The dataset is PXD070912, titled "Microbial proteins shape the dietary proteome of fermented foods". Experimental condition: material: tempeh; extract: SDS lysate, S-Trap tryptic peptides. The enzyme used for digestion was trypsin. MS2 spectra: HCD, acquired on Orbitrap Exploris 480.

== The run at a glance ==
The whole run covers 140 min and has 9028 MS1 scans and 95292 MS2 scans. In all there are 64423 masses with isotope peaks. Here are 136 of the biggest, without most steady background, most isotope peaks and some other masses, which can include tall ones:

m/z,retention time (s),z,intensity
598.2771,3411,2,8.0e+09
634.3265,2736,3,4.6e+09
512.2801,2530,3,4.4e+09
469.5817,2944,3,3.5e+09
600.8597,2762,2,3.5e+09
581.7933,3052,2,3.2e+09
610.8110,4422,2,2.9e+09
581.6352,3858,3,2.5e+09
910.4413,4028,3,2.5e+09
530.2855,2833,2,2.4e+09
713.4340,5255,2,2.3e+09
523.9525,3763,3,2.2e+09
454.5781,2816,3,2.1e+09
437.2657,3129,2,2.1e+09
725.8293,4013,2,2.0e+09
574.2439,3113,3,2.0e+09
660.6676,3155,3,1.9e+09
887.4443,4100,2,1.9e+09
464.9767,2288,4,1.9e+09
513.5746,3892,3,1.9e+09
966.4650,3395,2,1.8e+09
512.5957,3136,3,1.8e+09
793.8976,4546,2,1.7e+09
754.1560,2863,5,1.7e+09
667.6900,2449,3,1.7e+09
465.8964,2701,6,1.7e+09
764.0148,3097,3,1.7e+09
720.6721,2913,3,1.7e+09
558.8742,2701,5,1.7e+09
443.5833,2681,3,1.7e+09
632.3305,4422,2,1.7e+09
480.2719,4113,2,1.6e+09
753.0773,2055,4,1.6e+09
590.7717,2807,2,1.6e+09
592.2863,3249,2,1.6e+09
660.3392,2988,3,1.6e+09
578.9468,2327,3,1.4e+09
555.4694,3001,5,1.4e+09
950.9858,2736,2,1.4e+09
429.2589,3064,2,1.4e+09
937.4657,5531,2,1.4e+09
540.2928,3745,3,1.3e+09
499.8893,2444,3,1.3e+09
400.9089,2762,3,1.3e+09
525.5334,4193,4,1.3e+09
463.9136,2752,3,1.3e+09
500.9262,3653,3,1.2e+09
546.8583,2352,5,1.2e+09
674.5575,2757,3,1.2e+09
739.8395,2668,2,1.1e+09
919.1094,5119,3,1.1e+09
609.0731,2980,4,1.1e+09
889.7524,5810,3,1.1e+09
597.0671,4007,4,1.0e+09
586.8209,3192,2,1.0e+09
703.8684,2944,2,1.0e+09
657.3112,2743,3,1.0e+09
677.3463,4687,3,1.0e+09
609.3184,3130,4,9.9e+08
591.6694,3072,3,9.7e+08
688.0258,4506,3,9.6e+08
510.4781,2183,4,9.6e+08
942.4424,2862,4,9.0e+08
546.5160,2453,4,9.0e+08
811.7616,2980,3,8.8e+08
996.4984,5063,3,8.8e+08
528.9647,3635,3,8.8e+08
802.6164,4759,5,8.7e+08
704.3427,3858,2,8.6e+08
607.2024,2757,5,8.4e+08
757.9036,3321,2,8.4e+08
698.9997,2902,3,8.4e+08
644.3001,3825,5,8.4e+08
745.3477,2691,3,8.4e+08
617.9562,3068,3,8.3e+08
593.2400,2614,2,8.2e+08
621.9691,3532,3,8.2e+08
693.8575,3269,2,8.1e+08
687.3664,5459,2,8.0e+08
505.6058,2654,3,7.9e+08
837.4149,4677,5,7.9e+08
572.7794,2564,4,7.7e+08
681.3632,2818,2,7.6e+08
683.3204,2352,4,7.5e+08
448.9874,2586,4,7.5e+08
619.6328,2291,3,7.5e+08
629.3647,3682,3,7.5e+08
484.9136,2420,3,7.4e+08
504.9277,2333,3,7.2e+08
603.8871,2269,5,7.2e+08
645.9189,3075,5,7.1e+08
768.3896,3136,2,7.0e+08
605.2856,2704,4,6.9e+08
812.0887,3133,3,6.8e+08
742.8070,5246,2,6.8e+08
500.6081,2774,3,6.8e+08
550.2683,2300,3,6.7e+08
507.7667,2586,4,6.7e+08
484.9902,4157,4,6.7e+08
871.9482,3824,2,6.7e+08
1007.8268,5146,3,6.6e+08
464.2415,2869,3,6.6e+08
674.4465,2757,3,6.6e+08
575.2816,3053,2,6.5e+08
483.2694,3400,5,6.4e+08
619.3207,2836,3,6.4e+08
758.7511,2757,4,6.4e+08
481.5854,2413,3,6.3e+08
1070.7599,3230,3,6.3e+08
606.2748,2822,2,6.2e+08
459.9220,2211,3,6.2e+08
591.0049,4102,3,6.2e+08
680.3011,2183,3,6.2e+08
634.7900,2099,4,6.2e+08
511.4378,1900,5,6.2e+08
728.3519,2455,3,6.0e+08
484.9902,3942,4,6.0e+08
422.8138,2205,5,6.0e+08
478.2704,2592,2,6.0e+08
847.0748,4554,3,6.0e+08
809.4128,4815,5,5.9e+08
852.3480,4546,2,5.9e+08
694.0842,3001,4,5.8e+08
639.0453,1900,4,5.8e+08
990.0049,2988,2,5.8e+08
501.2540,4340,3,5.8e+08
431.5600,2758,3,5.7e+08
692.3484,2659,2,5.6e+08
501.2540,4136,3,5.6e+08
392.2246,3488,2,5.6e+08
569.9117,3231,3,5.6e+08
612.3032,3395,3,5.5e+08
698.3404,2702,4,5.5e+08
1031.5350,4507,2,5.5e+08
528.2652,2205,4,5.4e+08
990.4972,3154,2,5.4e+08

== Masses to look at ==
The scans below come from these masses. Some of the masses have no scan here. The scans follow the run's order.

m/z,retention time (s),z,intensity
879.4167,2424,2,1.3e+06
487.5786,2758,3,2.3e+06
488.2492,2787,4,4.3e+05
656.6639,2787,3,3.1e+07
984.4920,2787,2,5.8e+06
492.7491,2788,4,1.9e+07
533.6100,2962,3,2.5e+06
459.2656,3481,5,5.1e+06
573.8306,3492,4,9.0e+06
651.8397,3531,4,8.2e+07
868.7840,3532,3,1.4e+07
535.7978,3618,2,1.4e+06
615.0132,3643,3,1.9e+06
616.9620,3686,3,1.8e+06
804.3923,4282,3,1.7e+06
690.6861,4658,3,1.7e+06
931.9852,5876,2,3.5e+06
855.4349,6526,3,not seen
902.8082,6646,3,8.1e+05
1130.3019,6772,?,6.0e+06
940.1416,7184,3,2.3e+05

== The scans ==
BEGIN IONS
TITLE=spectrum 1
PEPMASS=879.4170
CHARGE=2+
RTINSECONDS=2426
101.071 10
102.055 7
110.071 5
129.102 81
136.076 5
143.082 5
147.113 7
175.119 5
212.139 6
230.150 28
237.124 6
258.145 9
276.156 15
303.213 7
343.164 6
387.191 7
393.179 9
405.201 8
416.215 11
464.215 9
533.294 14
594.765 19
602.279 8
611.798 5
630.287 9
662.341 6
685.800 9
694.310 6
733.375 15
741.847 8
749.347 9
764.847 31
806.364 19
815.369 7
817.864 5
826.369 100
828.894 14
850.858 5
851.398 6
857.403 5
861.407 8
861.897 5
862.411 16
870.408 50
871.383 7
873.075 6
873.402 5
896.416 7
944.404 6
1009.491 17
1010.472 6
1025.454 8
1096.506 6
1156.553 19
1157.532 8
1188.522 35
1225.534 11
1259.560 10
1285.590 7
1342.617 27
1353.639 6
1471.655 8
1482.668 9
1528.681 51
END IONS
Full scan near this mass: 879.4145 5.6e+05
Peak assignments: y1+ = 147.11, y2+ = 276.16, y3+ = 405.20, y4+ = 533.29, y5+ = 662.34, y6+ = 733.38, y7+ = 862.41, y8+ = 1009.49, y9+ = 1156.55, y10+ = 1285.59, y11+ = 1342.62, y12+ = 1471.66, y13+ = 1528.68, y13++ = 764.85, y14++ = 828.89, b2+ = 230.15, b4+ = 416.22, b6+ = 602.28, b7+ = 749.35, b8+ = 896.42, b9+ = 1025.45, b10+ = 1096.51, b11+ = 1225.53, b12+ = 1353.64, b13+ = 1482.67, b13++ = 741.85, b14++ = 806.36, y1-H2O+ = 129.10, y2-H2O+ = 258.15, y3-H2O+ = 387.19, b2-H2O+ = 212.14, precursor-H2O++ = 870.41, imm(E) = 102.06
Proposed peptide: TKGEGEFFEAEKEEK
Probability correct: 99%
Other contenders: nothing close

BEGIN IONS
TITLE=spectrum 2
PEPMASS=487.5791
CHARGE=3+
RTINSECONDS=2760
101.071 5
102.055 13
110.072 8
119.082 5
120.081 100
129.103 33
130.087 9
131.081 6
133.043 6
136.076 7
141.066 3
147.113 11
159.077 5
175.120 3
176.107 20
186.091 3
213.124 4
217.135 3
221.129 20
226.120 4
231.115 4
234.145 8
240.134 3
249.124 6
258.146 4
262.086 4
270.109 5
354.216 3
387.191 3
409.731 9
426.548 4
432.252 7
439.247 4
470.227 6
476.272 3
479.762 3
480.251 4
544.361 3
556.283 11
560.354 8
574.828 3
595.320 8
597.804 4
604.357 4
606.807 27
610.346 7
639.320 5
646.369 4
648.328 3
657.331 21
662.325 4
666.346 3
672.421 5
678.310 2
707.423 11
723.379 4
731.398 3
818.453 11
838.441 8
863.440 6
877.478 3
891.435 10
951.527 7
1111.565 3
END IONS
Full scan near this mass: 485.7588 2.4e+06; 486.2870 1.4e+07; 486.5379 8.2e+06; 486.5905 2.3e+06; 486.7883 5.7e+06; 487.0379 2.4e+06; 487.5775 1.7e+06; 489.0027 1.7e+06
Peak assignments: y1+ = 147.11, y2+ = 234.15, y7+ = 838.44, y8+ = 951.53, y8++ = 476.27, y9+ = 1111.57, y9++ = 556.28, y10++ = 606.81, y11++ = 657.33, b2+ = 249.12, y1-H2O+ = 129.10, y1-NH3+ = 130.09, y10-H2O++ = 597.80, y11-H2O++ = 648.33, b2-H2O+ = 231.12, a2+ = 221.13, TC[+57.0215] internal = 262.09, imm(F) = 120.08, imm(C(cam)) = 133.04, imm(Y) = 136.08
Proposed peptide: FTTC[+57.0215]LSRYPTSK
Probability correct: 99%
Other contenders: nothing close

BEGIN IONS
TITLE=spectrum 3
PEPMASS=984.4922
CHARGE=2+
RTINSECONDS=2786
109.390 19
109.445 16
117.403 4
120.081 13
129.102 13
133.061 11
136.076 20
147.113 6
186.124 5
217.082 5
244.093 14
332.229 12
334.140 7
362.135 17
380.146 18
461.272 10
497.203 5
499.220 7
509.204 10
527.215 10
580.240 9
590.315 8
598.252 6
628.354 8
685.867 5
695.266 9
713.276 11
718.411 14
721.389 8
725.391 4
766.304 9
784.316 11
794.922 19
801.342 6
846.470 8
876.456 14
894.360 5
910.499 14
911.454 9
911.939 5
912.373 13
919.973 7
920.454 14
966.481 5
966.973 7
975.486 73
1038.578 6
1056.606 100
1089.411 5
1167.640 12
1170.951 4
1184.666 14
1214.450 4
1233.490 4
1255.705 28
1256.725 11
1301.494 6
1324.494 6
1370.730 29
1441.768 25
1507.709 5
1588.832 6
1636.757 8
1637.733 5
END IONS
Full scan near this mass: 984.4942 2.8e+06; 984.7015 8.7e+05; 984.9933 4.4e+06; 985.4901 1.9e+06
Peak assignments: y1+ = 147.11, y3+ = 332.23, y4+ = 461.27, y5+ = 590.32, y6+ = 718.41, y7+ = 846.47, y9+ = 1056.61, y10+ = 1184.67, y11+ = 1255.71, y11++ = 628.35, y12+ = 1370.73, y12++ = 685.87, y13+ = 1441.77, y13++ = 721.39, y14+ = 1588.83, y14++ = 794.92, y15++ = 876.46, y16++ = 919.97, b2+ = 217.08, b3+ = 380.15, b4+ = 527.22, b5+ = 598.25, b6+ = 713.28, b7+ = 784.32, b8+ = 912.37, b13+ = 1507.71, b14+ = 1636.76, y1-H2O+ = 129.10, y10-NH3+ = 1167.64, b3-H2O+ = 362.14, b4-H2O+ = 509.20, b5-H2O+ = 580.24, b6-H2O+ = 695.27, b7-H2O+ = 766.30, b8-H2O+ = 894.36, a4+ = 499.22, precursor-H2O++ = 975.49, GK internal = 186.12, FAD internal = 334.14, YFAD internal = 497.20, imm(F) = 120.08, imm(Y) = 136.08
Proposed peptide: ESYFADAQPLQKEEGKK
Probability correct: 99%
Other contenders: nothing close

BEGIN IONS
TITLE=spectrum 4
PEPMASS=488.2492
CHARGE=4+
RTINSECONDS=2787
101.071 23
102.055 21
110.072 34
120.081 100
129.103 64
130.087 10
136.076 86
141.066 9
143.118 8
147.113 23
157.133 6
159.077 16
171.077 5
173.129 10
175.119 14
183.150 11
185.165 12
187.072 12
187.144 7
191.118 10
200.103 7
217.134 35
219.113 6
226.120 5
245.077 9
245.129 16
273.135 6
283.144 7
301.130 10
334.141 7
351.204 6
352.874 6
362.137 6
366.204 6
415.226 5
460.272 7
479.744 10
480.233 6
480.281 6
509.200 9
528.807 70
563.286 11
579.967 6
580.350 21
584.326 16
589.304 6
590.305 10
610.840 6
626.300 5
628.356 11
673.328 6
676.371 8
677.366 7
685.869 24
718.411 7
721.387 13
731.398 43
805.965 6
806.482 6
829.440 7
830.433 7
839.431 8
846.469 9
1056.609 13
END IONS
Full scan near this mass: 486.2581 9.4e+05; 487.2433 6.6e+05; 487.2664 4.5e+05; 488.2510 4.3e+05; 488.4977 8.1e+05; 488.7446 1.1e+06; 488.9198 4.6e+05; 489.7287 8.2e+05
Compared with scan 3, the neutral mass is about 18.00 Da lighter. Recurring here: that scan's y1+, y6+, y7+, y9+, y11++, y12++ and y13++. Moved by the same mass: scan 3's b3+ to 362.14, b4+ to 509.20.
Peak assignments: y1+ = 147.11, y6+ = 718.41, y7+ = 846.47, y8++ = 480.28, y9+ = 1056.61, y9++ = 528.81, y9+++ = 352.87, y11++ = 628.36, y12++ = 685.87, y13++ = 721.39, b3+ = 362.14, b4+ = 509.20, y1-H2O+ = 129.10, y1-NH3+ = 130.09, y7-NH3+ = 829.44, y7-NH3++ = 415.23, y10-NH3++ = 584.33, a1+ = 102.06, a2+ = 171.08, a3+ = 334.14, AD-CO internal = 159.08, AD internal = 187.07, FA-CO internal = 191.12, AQ internal = 200.10, FA internal = 219.11, QP internal = 226.12, imm(Q) = 101.07, imm(F) = 120.08, imm(Y) = 136.08
Proposed peptide: ES[-18.0106]YFADAQPLQKEEGKK
Probability correct: 60%
Other contenders: E[-18.0106]SYFADAQPLQKEEGKK (confidence 25%)
Same sequence; the site is what is uncertain.

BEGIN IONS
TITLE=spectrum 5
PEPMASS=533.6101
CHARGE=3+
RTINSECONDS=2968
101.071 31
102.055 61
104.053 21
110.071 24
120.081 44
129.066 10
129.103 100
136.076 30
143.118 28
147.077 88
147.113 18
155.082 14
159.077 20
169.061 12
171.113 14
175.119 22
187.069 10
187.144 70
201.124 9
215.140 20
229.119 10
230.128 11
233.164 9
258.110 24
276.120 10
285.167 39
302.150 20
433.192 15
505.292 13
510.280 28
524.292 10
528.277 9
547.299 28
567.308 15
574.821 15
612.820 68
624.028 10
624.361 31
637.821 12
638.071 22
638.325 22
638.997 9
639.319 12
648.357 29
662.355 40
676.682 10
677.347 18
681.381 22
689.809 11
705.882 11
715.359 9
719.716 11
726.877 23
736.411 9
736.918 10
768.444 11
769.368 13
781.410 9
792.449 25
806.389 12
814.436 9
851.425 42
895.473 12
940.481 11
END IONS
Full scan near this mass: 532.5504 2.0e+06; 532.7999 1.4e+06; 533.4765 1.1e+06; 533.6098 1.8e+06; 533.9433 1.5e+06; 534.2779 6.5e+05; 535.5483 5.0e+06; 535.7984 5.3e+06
Peak assignments: y2+ = 147.08, y3+ = 276.12, b2+ = 285.17, b4+ = 510.28, b7+ = 792.45, b10++ = 547.30, b11++ = 612.82, b12++ = 662.36, b13++ = 726.88, y2-H2O+ = 129.07, y3-H2O+ = 258.11, PGF internal = 302.15, PGFM internal = 433.19, imm(Q) = 101.07, imm(E) = 102.06, imm(M) = 104.05, imm(F) = 120.08
Proposed peptide: RQPQGPKPGFMVEGA
Probability correct: 99%
Other contenders: nothing close

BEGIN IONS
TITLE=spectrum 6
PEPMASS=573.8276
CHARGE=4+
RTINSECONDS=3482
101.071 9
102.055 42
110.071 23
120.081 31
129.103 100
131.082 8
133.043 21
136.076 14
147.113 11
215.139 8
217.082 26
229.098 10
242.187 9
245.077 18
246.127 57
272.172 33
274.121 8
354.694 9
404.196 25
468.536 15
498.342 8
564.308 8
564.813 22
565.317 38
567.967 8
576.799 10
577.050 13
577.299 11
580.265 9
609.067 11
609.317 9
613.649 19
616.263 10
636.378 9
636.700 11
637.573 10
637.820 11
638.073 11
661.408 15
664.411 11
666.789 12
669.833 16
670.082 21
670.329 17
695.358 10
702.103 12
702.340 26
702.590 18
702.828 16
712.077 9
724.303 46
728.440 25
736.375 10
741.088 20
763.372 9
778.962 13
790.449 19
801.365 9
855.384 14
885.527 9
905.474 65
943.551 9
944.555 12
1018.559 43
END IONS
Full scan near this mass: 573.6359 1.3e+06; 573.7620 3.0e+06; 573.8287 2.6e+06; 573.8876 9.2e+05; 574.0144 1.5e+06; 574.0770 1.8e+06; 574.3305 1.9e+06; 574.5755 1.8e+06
Peak assignments: y1+ = 147.11, y11++ = 664.41, y13++ = 728.44, y14++ = 778.96, y17++ = 885.53, y20+++ = 712.08, y21+++ = 741.09, b8+ = 736.38, y1-H2O+ = 129.10, a2+ = 131.08, imm(E) = 102.06, imm(H) = 110.07, imm(F) = 120.08
Proposed peptide: ASNLHGGVTGALLRPEKPFLSK
Probability correct: 90%
Other contenders: nothing close

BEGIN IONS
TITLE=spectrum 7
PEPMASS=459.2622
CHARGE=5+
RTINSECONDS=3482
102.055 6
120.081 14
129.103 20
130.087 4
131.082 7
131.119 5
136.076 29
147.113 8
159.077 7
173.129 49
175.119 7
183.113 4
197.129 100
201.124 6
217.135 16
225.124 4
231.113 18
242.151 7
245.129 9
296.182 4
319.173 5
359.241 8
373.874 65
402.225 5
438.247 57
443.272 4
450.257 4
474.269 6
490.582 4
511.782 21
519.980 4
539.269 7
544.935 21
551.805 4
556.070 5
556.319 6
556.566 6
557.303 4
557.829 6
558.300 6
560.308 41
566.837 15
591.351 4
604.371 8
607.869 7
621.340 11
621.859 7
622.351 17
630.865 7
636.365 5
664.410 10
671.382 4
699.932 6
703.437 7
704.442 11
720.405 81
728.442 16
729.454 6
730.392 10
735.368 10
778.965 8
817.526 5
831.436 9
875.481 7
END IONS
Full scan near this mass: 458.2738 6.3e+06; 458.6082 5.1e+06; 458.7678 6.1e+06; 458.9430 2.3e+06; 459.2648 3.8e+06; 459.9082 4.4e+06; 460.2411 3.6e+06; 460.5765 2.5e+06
Same neutral mass as scan 6, in a different charge state and at about the same time. Shared peaks include scan 6's y1+, y11++, y13++ and y14++.
Peak assignments: y1+ = 147.11, y5+ = 591.35, y5++ = 296.18, y10++ = 607.87, y11++ = 664.41, y11+++ = 443.27, y12++ = 699.93, y13++ = 728.44, y14++ = 778.97, y18+++ = 636.37, b2+ = 159.08, y1-H2O+ = 129.10, y1-NH3+ = 130.09, a2+ = 131.08, a3+ = 245.13, imm(E) = 102.06, imm(F) = 120.08
Proposed peptide: ASNLHGGVTGALLRPEKPFLSK
Probability correct: 90%
Other contenders: nothing close

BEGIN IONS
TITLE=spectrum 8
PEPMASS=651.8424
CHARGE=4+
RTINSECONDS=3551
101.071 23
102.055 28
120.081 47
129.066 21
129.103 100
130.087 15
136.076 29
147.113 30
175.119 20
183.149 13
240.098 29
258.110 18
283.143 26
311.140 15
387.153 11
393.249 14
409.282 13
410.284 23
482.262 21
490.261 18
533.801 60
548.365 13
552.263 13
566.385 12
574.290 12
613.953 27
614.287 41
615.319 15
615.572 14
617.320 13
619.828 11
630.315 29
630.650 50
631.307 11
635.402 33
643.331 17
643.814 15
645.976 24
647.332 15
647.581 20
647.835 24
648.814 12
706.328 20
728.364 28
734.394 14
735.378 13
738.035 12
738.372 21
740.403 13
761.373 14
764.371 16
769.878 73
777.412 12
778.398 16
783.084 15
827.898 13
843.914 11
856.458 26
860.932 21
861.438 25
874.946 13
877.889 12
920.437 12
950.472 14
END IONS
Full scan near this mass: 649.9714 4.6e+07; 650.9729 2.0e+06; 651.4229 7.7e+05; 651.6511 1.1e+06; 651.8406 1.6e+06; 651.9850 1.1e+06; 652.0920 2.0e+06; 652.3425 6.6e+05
Peak assignments: y1+ = 147.11, y3+ = 393.25, y6+ = 728.36, y7+ = 856.46, y9++ = 533.80, y15++ = 860.93, y15+++ = 574.29, y20+++ = 783.08, b2+ = 258.11, b3+ = 387.15, b13++ = 769.88, b15++ = 874.95, b19+++ = 738.04, y1-H2O+ = 129.10, y1-NH3+ = 130.09, b2-H2O+ = 240.10, a1+ = 102.06, precursor-H2O++++ = 647.33, precursor-NH3++++ = 647.58, PQG internal = 283.14, imm(Q) = 101.07, imm(F) = 120.08, imm(Y) = 136.08, precursor-NH3++++ 13C = 647.84, b19+++ 13C = 738.37, y15++ 13C = 861.44
Proposed peptide: [+42.0106]-SQEQLKKPQGEQDPIKYGDVFK
Probability correct: 90%
Other contenders: nothing close

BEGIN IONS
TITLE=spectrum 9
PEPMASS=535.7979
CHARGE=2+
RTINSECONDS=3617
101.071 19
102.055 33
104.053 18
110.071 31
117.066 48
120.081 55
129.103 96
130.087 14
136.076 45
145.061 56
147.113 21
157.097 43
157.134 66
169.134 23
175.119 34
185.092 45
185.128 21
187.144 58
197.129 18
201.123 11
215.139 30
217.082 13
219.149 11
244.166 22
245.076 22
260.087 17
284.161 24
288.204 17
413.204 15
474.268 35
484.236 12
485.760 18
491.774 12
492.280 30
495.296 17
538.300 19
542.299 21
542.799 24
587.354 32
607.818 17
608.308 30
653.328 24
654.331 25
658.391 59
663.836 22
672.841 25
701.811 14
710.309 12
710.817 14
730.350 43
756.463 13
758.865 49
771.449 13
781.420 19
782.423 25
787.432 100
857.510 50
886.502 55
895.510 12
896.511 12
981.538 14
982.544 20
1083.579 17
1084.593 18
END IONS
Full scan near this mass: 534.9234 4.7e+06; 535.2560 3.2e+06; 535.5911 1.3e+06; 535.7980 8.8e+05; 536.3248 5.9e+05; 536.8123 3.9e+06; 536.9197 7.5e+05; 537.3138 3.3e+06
Peak assignments: y1+ = 175.12, y2+ = 288.20, y4+ = 474.27, y5+ = 587.35, y6+ = 658.39, y7+ = 787.43, y8+ = 886.50, y9++ = 492.28, b2+ = 185.09, b3+ = 284.16, b4+ = 413.20, b5+ = 484.24, a2+ = 157.10, imm(E) = 102.06
Proposed peptide: SPVEALGEIR
Probability correct: 99%
Other contenders: nothing close
Apparently also in the isolation window: SGDEMTSLKDYVTR (3+, m/z 534.59): b2+ = 145.06, b3+ = 260.09, y4+ = 538.30, y5+ = 653.33, y6+ = 781.42, y8+ = 981.54

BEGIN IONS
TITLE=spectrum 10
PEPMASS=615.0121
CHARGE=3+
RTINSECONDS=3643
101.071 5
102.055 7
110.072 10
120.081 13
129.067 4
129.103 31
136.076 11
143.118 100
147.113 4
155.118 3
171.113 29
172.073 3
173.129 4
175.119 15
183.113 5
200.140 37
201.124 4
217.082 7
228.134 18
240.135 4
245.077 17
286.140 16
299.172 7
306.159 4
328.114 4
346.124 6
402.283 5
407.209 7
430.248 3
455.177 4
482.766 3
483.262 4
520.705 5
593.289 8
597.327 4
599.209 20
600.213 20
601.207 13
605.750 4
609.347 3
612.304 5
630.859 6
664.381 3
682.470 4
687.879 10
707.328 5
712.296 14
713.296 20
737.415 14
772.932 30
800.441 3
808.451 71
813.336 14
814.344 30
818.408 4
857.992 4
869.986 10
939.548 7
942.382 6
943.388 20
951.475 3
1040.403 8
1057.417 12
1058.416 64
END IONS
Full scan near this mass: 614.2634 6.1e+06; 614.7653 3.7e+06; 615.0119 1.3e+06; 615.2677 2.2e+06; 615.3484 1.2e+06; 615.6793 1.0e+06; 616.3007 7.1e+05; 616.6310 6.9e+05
Peak assignments: y1+ = 175.12, y3+ = 402.28, y5+ = 664.38, y10++ = 630.86, y11++ = 687.88, y12++ = 737.42, y13++ = 772.93, y14++ = 808.45, b2+ = 228.13, b3+ = 299.17, b9++ = 483.26, a2+ = 200.14, imm(E) = 102.06, imm(F) = 120.08
Proposed peptide: NLAAVNPERTIFDVKR
Probability correct: 99%
Other contenders: nothing close

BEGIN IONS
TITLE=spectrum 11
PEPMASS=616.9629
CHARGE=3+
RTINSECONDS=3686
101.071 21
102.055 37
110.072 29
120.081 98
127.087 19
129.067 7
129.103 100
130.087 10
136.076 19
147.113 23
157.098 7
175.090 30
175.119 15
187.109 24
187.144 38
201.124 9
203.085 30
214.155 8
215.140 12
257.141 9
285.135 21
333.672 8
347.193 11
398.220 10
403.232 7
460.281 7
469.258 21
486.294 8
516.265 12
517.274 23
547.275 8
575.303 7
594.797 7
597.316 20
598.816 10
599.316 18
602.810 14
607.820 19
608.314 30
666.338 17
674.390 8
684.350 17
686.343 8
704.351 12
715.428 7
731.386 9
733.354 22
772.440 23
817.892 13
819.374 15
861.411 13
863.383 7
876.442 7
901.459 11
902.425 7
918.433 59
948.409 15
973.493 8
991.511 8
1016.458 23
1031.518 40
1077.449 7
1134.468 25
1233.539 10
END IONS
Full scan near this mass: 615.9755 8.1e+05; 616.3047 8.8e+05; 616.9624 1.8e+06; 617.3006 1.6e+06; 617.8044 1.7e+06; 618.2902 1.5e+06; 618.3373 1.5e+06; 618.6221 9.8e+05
Peak assignments: y1+ = 175.12, y3+ = 403.23, y4+ = 517.27, y7+ = 772.44, y14++ = 817.89, b5+ = 575.30, b7+ = 819.37, b8+ = 948.41, b9+ = 1077.45, b10+ = 1134.47, b11+ = 1233.54, y5-NH3+ = 599.32, a2+ = 187.11, imm(E) = 102.06, imm(F) = 120.08
Proposed peptide: DVGRFDEEEGVVNVER
Probability correct: 99%
Other contenders: nothing close

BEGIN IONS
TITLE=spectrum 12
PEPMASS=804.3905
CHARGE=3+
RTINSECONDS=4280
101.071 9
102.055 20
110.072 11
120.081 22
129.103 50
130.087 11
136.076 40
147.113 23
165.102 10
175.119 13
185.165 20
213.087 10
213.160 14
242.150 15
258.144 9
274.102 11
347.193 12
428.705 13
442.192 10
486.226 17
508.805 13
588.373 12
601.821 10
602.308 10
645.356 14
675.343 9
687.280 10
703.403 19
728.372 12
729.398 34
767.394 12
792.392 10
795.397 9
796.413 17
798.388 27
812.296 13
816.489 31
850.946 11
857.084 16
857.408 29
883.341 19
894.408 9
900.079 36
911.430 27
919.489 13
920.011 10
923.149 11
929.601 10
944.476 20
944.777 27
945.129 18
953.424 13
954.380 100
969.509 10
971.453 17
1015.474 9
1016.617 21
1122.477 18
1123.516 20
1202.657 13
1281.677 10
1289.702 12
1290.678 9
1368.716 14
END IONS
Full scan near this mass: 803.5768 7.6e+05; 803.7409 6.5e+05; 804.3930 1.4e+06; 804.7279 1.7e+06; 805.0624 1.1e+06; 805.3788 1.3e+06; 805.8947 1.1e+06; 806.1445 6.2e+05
Peak assignments: y1+ = 147.11, y3+ = 347.19, y5+ = 588.37, y6+ = 703.40, y7+ = 816.49, y9+ = 1016.62, y9++ = 508.81, y11+ = 1202.66, y12+ = 1289.70, y12++ = 645.36, y14++ = 729.40, y17++ = 850.95, y18++ = 919.49, y21+++ = 728.37, b7+ = 812.30, b8+ = 883.34, b9+ = 954.38, b11+ = 1122.48, y1-H2O+ = 129.10, y1-NH3+ = 130.09, y2-H2O+ = 258.14, precursor-H2O+++ = 798.39, SGE internal = 274.10, PASGE internal = 442.19, imm(E) = 102.06, imm(H) = 110.07
Proposed peptide: [+42.0106]-ADESEHTAAPASGESLLDKIAEK
Probability correct: 99%
Other contenders: nothing close

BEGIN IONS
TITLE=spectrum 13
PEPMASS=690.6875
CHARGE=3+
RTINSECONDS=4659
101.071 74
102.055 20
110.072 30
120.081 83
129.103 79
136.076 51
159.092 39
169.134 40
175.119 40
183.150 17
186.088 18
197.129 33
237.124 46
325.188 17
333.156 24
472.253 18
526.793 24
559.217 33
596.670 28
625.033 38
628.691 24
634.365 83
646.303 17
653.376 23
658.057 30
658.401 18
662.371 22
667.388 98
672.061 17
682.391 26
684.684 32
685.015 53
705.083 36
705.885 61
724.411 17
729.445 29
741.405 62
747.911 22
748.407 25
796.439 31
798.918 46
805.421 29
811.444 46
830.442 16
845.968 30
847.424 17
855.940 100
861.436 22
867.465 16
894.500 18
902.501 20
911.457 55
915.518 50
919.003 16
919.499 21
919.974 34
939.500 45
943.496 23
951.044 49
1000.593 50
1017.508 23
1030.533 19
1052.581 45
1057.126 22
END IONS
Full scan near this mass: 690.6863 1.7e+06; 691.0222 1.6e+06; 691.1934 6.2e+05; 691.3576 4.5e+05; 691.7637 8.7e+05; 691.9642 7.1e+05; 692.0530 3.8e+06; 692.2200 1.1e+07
Peak assignments: y1+ = 175.12, y5+ = 653.38, y6+ = 724.41, y7+ = 811.44, y8+ = 939.50, y9+ = 1052.58, y9++ = 526.79, y14++ = 747.91, y15++ = 805.42, b2+ = 186.09, b3+ = 333.16, b5-NH3+ = 559.22, a1+ = 101.07, precursor-H2O+++ = 684.68, precursor-NH3+++ = 685.02, imm(H) = 110.07, imm(F) = 120.08, y14++ 13C = 748.41
Proposed peptide: QGFQDIGANSLQSAHDLLR
Probability correct: 99%
Other contenders: nothing close

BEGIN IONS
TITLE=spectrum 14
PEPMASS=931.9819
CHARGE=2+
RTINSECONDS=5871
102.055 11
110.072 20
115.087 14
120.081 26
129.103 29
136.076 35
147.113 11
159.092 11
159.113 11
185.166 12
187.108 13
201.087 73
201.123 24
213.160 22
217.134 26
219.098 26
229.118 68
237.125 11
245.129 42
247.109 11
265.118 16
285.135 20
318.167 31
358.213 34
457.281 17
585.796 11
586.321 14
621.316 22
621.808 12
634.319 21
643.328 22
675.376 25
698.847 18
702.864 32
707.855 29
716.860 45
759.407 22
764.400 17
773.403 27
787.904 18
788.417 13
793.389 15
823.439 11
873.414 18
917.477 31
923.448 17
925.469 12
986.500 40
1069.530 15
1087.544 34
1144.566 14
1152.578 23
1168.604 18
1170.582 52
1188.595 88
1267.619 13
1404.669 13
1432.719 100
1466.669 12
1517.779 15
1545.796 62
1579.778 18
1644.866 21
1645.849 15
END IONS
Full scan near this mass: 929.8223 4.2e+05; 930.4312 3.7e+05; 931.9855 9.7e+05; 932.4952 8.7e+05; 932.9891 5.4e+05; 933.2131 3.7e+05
Peak assignments: y2+ = 219.10, y3+ = 318.17, y6+ = 675.38, b2+ = 265.12, b8+ = 873.41, b9+ = 986.50, b10+ = 1087.54, b11+ = 1188.60, b12++ = 643.33, b13+ = 1432.72, b13++ = 716.86, b14+ = 1545.80, b14++ = 773.40, b15+ = 1644.87, y2-H2O+ = 201.09, b2-H2O+ = 247.11, b10-H2O+ = 1069.53, b11-H2O+ = 1170.58, b11-H2O++ = 585.80, b12-H2O++ = 634.32, b13-H2O++ = 707.86, b14-H2O++ = 764.40, a2+ = 237.13, SV-CO internal = 159.11, IV-CO internal = 185.17, SV internal = 187.11, VE-CO internal = 201.12, IV internal = 213.16, PF-CO internal = 217.13, VE internal = 229.12, PF internal = 245.13, PFI internal = 358.21, PFIV internal = 457.28, PFIVE internal = 586.32, imm(E) = 102.06, imm(H) = 110.07, imm(F) = 120.08, imm(Y) = 136.08
Proposed peptide: YTIGSVDHITTPFIVEA
Probability correct: 99%
Other contenders: nothing close

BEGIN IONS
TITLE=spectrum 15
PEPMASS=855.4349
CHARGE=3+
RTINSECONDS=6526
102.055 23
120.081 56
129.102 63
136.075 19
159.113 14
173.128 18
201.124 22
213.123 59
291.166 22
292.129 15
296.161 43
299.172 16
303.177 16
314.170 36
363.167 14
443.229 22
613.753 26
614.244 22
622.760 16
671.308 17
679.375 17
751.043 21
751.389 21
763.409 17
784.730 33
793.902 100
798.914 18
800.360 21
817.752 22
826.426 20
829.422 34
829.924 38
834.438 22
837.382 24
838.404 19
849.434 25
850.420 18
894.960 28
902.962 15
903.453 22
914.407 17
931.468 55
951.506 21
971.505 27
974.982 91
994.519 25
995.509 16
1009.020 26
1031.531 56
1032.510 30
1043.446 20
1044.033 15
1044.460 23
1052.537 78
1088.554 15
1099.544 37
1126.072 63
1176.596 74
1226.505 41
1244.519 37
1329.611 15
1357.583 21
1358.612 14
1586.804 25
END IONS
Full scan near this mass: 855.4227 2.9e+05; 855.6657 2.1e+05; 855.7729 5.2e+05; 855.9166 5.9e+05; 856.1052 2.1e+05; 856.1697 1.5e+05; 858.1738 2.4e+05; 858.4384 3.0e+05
Peak assignments: y3+ = 291.17, y6+ = 679.38, y9+ = 994.52, y15++ = 826.43, y16++ = 894.96, y17++ = 951.51, y18++ = 1009.02, y19++ = 1052.54, y20++ = 1126.07, y20+++ = 751.04, y21++ = 1176.60, y21+++ = 784.73, y22+++ = 817.75, b2+ = 213.12, b3+ = 314.17, b12+ = 1329.61, b15++ = 829.42, y1-H2O+ = 129.10, y19-NH3++ = 1044.03, b3-H2O+ = 296.16, b4-H2O+ = 443.23, precursor-H2O+++ = 849.43, imm(E) = 102.06, imm(F) = 120.08, b15++ 13C = 829.92
Proposed peptide: [+42.0106]-AVTFSDLHTEEGIKSLDQFLSGK
Probability correct: 99%
Other contenders: nothing close

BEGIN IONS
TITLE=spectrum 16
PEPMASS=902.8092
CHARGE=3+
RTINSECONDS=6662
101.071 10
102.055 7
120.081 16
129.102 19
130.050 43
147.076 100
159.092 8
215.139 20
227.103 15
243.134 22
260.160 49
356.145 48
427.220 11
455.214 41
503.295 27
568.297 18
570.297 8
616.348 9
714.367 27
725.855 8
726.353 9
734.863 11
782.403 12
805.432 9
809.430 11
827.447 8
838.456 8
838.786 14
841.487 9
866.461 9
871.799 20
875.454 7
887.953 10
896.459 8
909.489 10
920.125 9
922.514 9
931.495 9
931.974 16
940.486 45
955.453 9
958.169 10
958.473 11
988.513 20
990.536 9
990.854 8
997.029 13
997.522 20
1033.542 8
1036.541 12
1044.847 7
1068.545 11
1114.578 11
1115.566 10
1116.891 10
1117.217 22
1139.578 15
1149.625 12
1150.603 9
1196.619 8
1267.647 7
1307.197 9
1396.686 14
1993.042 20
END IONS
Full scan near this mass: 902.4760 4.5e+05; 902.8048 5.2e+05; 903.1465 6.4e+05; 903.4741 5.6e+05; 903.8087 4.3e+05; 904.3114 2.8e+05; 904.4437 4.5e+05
Peak assignments: y1+ = 147.08, y2+ = 260.16, y6+ = 714.37, y7+ = 827.45, b9+ = 955.45, b10+ = 1068.55, b11+ = 1139.58, b11++ = 570.30, b12+ = 1196.62, b13+ = 1267.65, b15++ = 734.86, b19++ = 940.49, b20+ = 1993.04, b20++ = 997.03, y1-NH3+ = 130.05, y2-NH3+ = 243.13, y7-H2O+ = 809.43, b15-H2O++ = 725.86, b15-NH3++ = 726.35, b16-H2O++ = 782.40, b18-NH3++ = 896.46, b19-H2O++ = 931.50, b19-NH3++ = 931.97, b20-NH3++ = 988.51, b21-H2O++ = 1036.54, PE internal = 227.10, PEE internal = 356.15, PEEV internal = 455.21, PEEVI internal = 568.30, imm(Q) = 101.07, imm(E) = 102.06, b20++ 13C = 997.52
Proposed peptide: TNDRPSIGNLAGANSLLNALPEEVIQ
Probability correct: 90%
Other contenders: nothing close

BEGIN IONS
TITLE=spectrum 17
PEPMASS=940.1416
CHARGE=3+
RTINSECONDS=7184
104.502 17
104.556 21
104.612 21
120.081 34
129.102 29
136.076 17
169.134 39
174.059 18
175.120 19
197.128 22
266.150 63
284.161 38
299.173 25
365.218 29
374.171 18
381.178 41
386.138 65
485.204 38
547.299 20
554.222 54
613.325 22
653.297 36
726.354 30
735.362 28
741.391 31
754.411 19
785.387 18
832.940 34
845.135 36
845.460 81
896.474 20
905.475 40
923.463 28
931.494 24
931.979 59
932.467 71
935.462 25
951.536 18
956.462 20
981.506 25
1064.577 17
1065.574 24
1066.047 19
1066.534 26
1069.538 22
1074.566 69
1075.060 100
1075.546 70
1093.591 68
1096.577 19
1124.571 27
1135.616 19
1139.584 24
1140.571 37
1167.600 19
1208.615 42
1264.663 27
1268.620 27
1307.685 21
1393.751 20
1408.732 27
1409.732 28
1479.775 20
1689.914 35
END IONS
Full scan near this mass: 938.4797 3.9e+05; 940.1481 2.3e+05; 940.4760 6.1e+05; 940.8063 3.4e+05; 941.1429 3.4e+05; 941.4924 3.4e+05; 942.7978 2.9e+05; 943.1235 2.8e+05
Peak assignments: y6+ = 754.41, y9+ = 1093.59, y9++ = 547.30, y10+ = 1208.62, y11+ = 1307.69, y12+ = 1408.73, y13+ = 1479.78, y15+ = 1689.91, y15++ = 845.46, y18++ = 981.51, y19++ = 1074.57, y21++ = 1167.60, b1+ = 174.06, b3+ = 386.14, b4+ = 485.20, y1-H2O+ = 129.10, y19-NH3++ = 1066.05, b5-H2O+ = 554.22, b6-H2O+ = 653.30, PVS-H2O internal = 266.15, PVS internal = 284.16, y19++ 13C = 1075.06, y12+ 13C = 1409.73
Proposed peptide: [+42.0106]-MDPVSVWGNTPLATVDPEIHDLIEK
Probability correct: 99%
Other contenders: nothing close

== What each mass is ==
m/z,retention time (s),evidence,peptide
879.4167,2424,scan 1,TKGEGEFFEAEKEEK
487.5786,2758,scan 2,FTTC[+57.0215]LSRYPTSK
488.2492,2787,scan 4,ES[-18.0106]YFADAQPLQKEEGKK (site uncertain)
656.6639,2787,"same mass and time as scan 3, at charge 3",ESYFADAQPLQKEEGKK
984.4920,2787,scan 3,ESYFADAQPLQKEEGKK
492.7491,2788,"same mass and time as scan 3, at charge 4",ESYFADAQPLQKEEGKK
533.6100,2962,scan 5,RQPQGPKPGFMVEGA
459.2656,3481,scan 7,ASNLHGGVTGALLRPEKPFLSK
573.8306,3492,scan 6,ASNLHGGVTGALLRPEKPFLSK
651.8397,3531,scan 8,[+42.0106]-SQEQLKKPQGEQDPIKYGDVFK
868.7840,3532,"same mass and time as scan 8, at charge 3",[+42.0106]-SQEQLKKPQGEQDPIKYGDVFK
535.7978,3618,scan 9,SPVEALGEIR
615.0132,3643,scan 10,NLAAVNPERTIFDVKR
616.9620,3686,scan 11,DVGRFDEEEGVVNVER
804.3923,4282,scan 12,[+42.0106]-ADESEHTAAPASGESLLDKIAEK
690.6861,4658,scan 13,QGFQDIGANSLQSAHDLLR
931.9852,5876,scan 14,YTIGSVDHITTPFIVEA
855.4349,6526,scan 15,[+42.0106]-AVTFSDLHTEEGIKSLDQFLSGK
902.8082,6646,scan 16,TNDRPSIGNLAGANSLLNALPEEVIQ
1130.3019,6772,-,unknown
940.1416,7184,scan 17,[+42.0106]-MDPVSVWGNTPLATVDPEIHDLIEK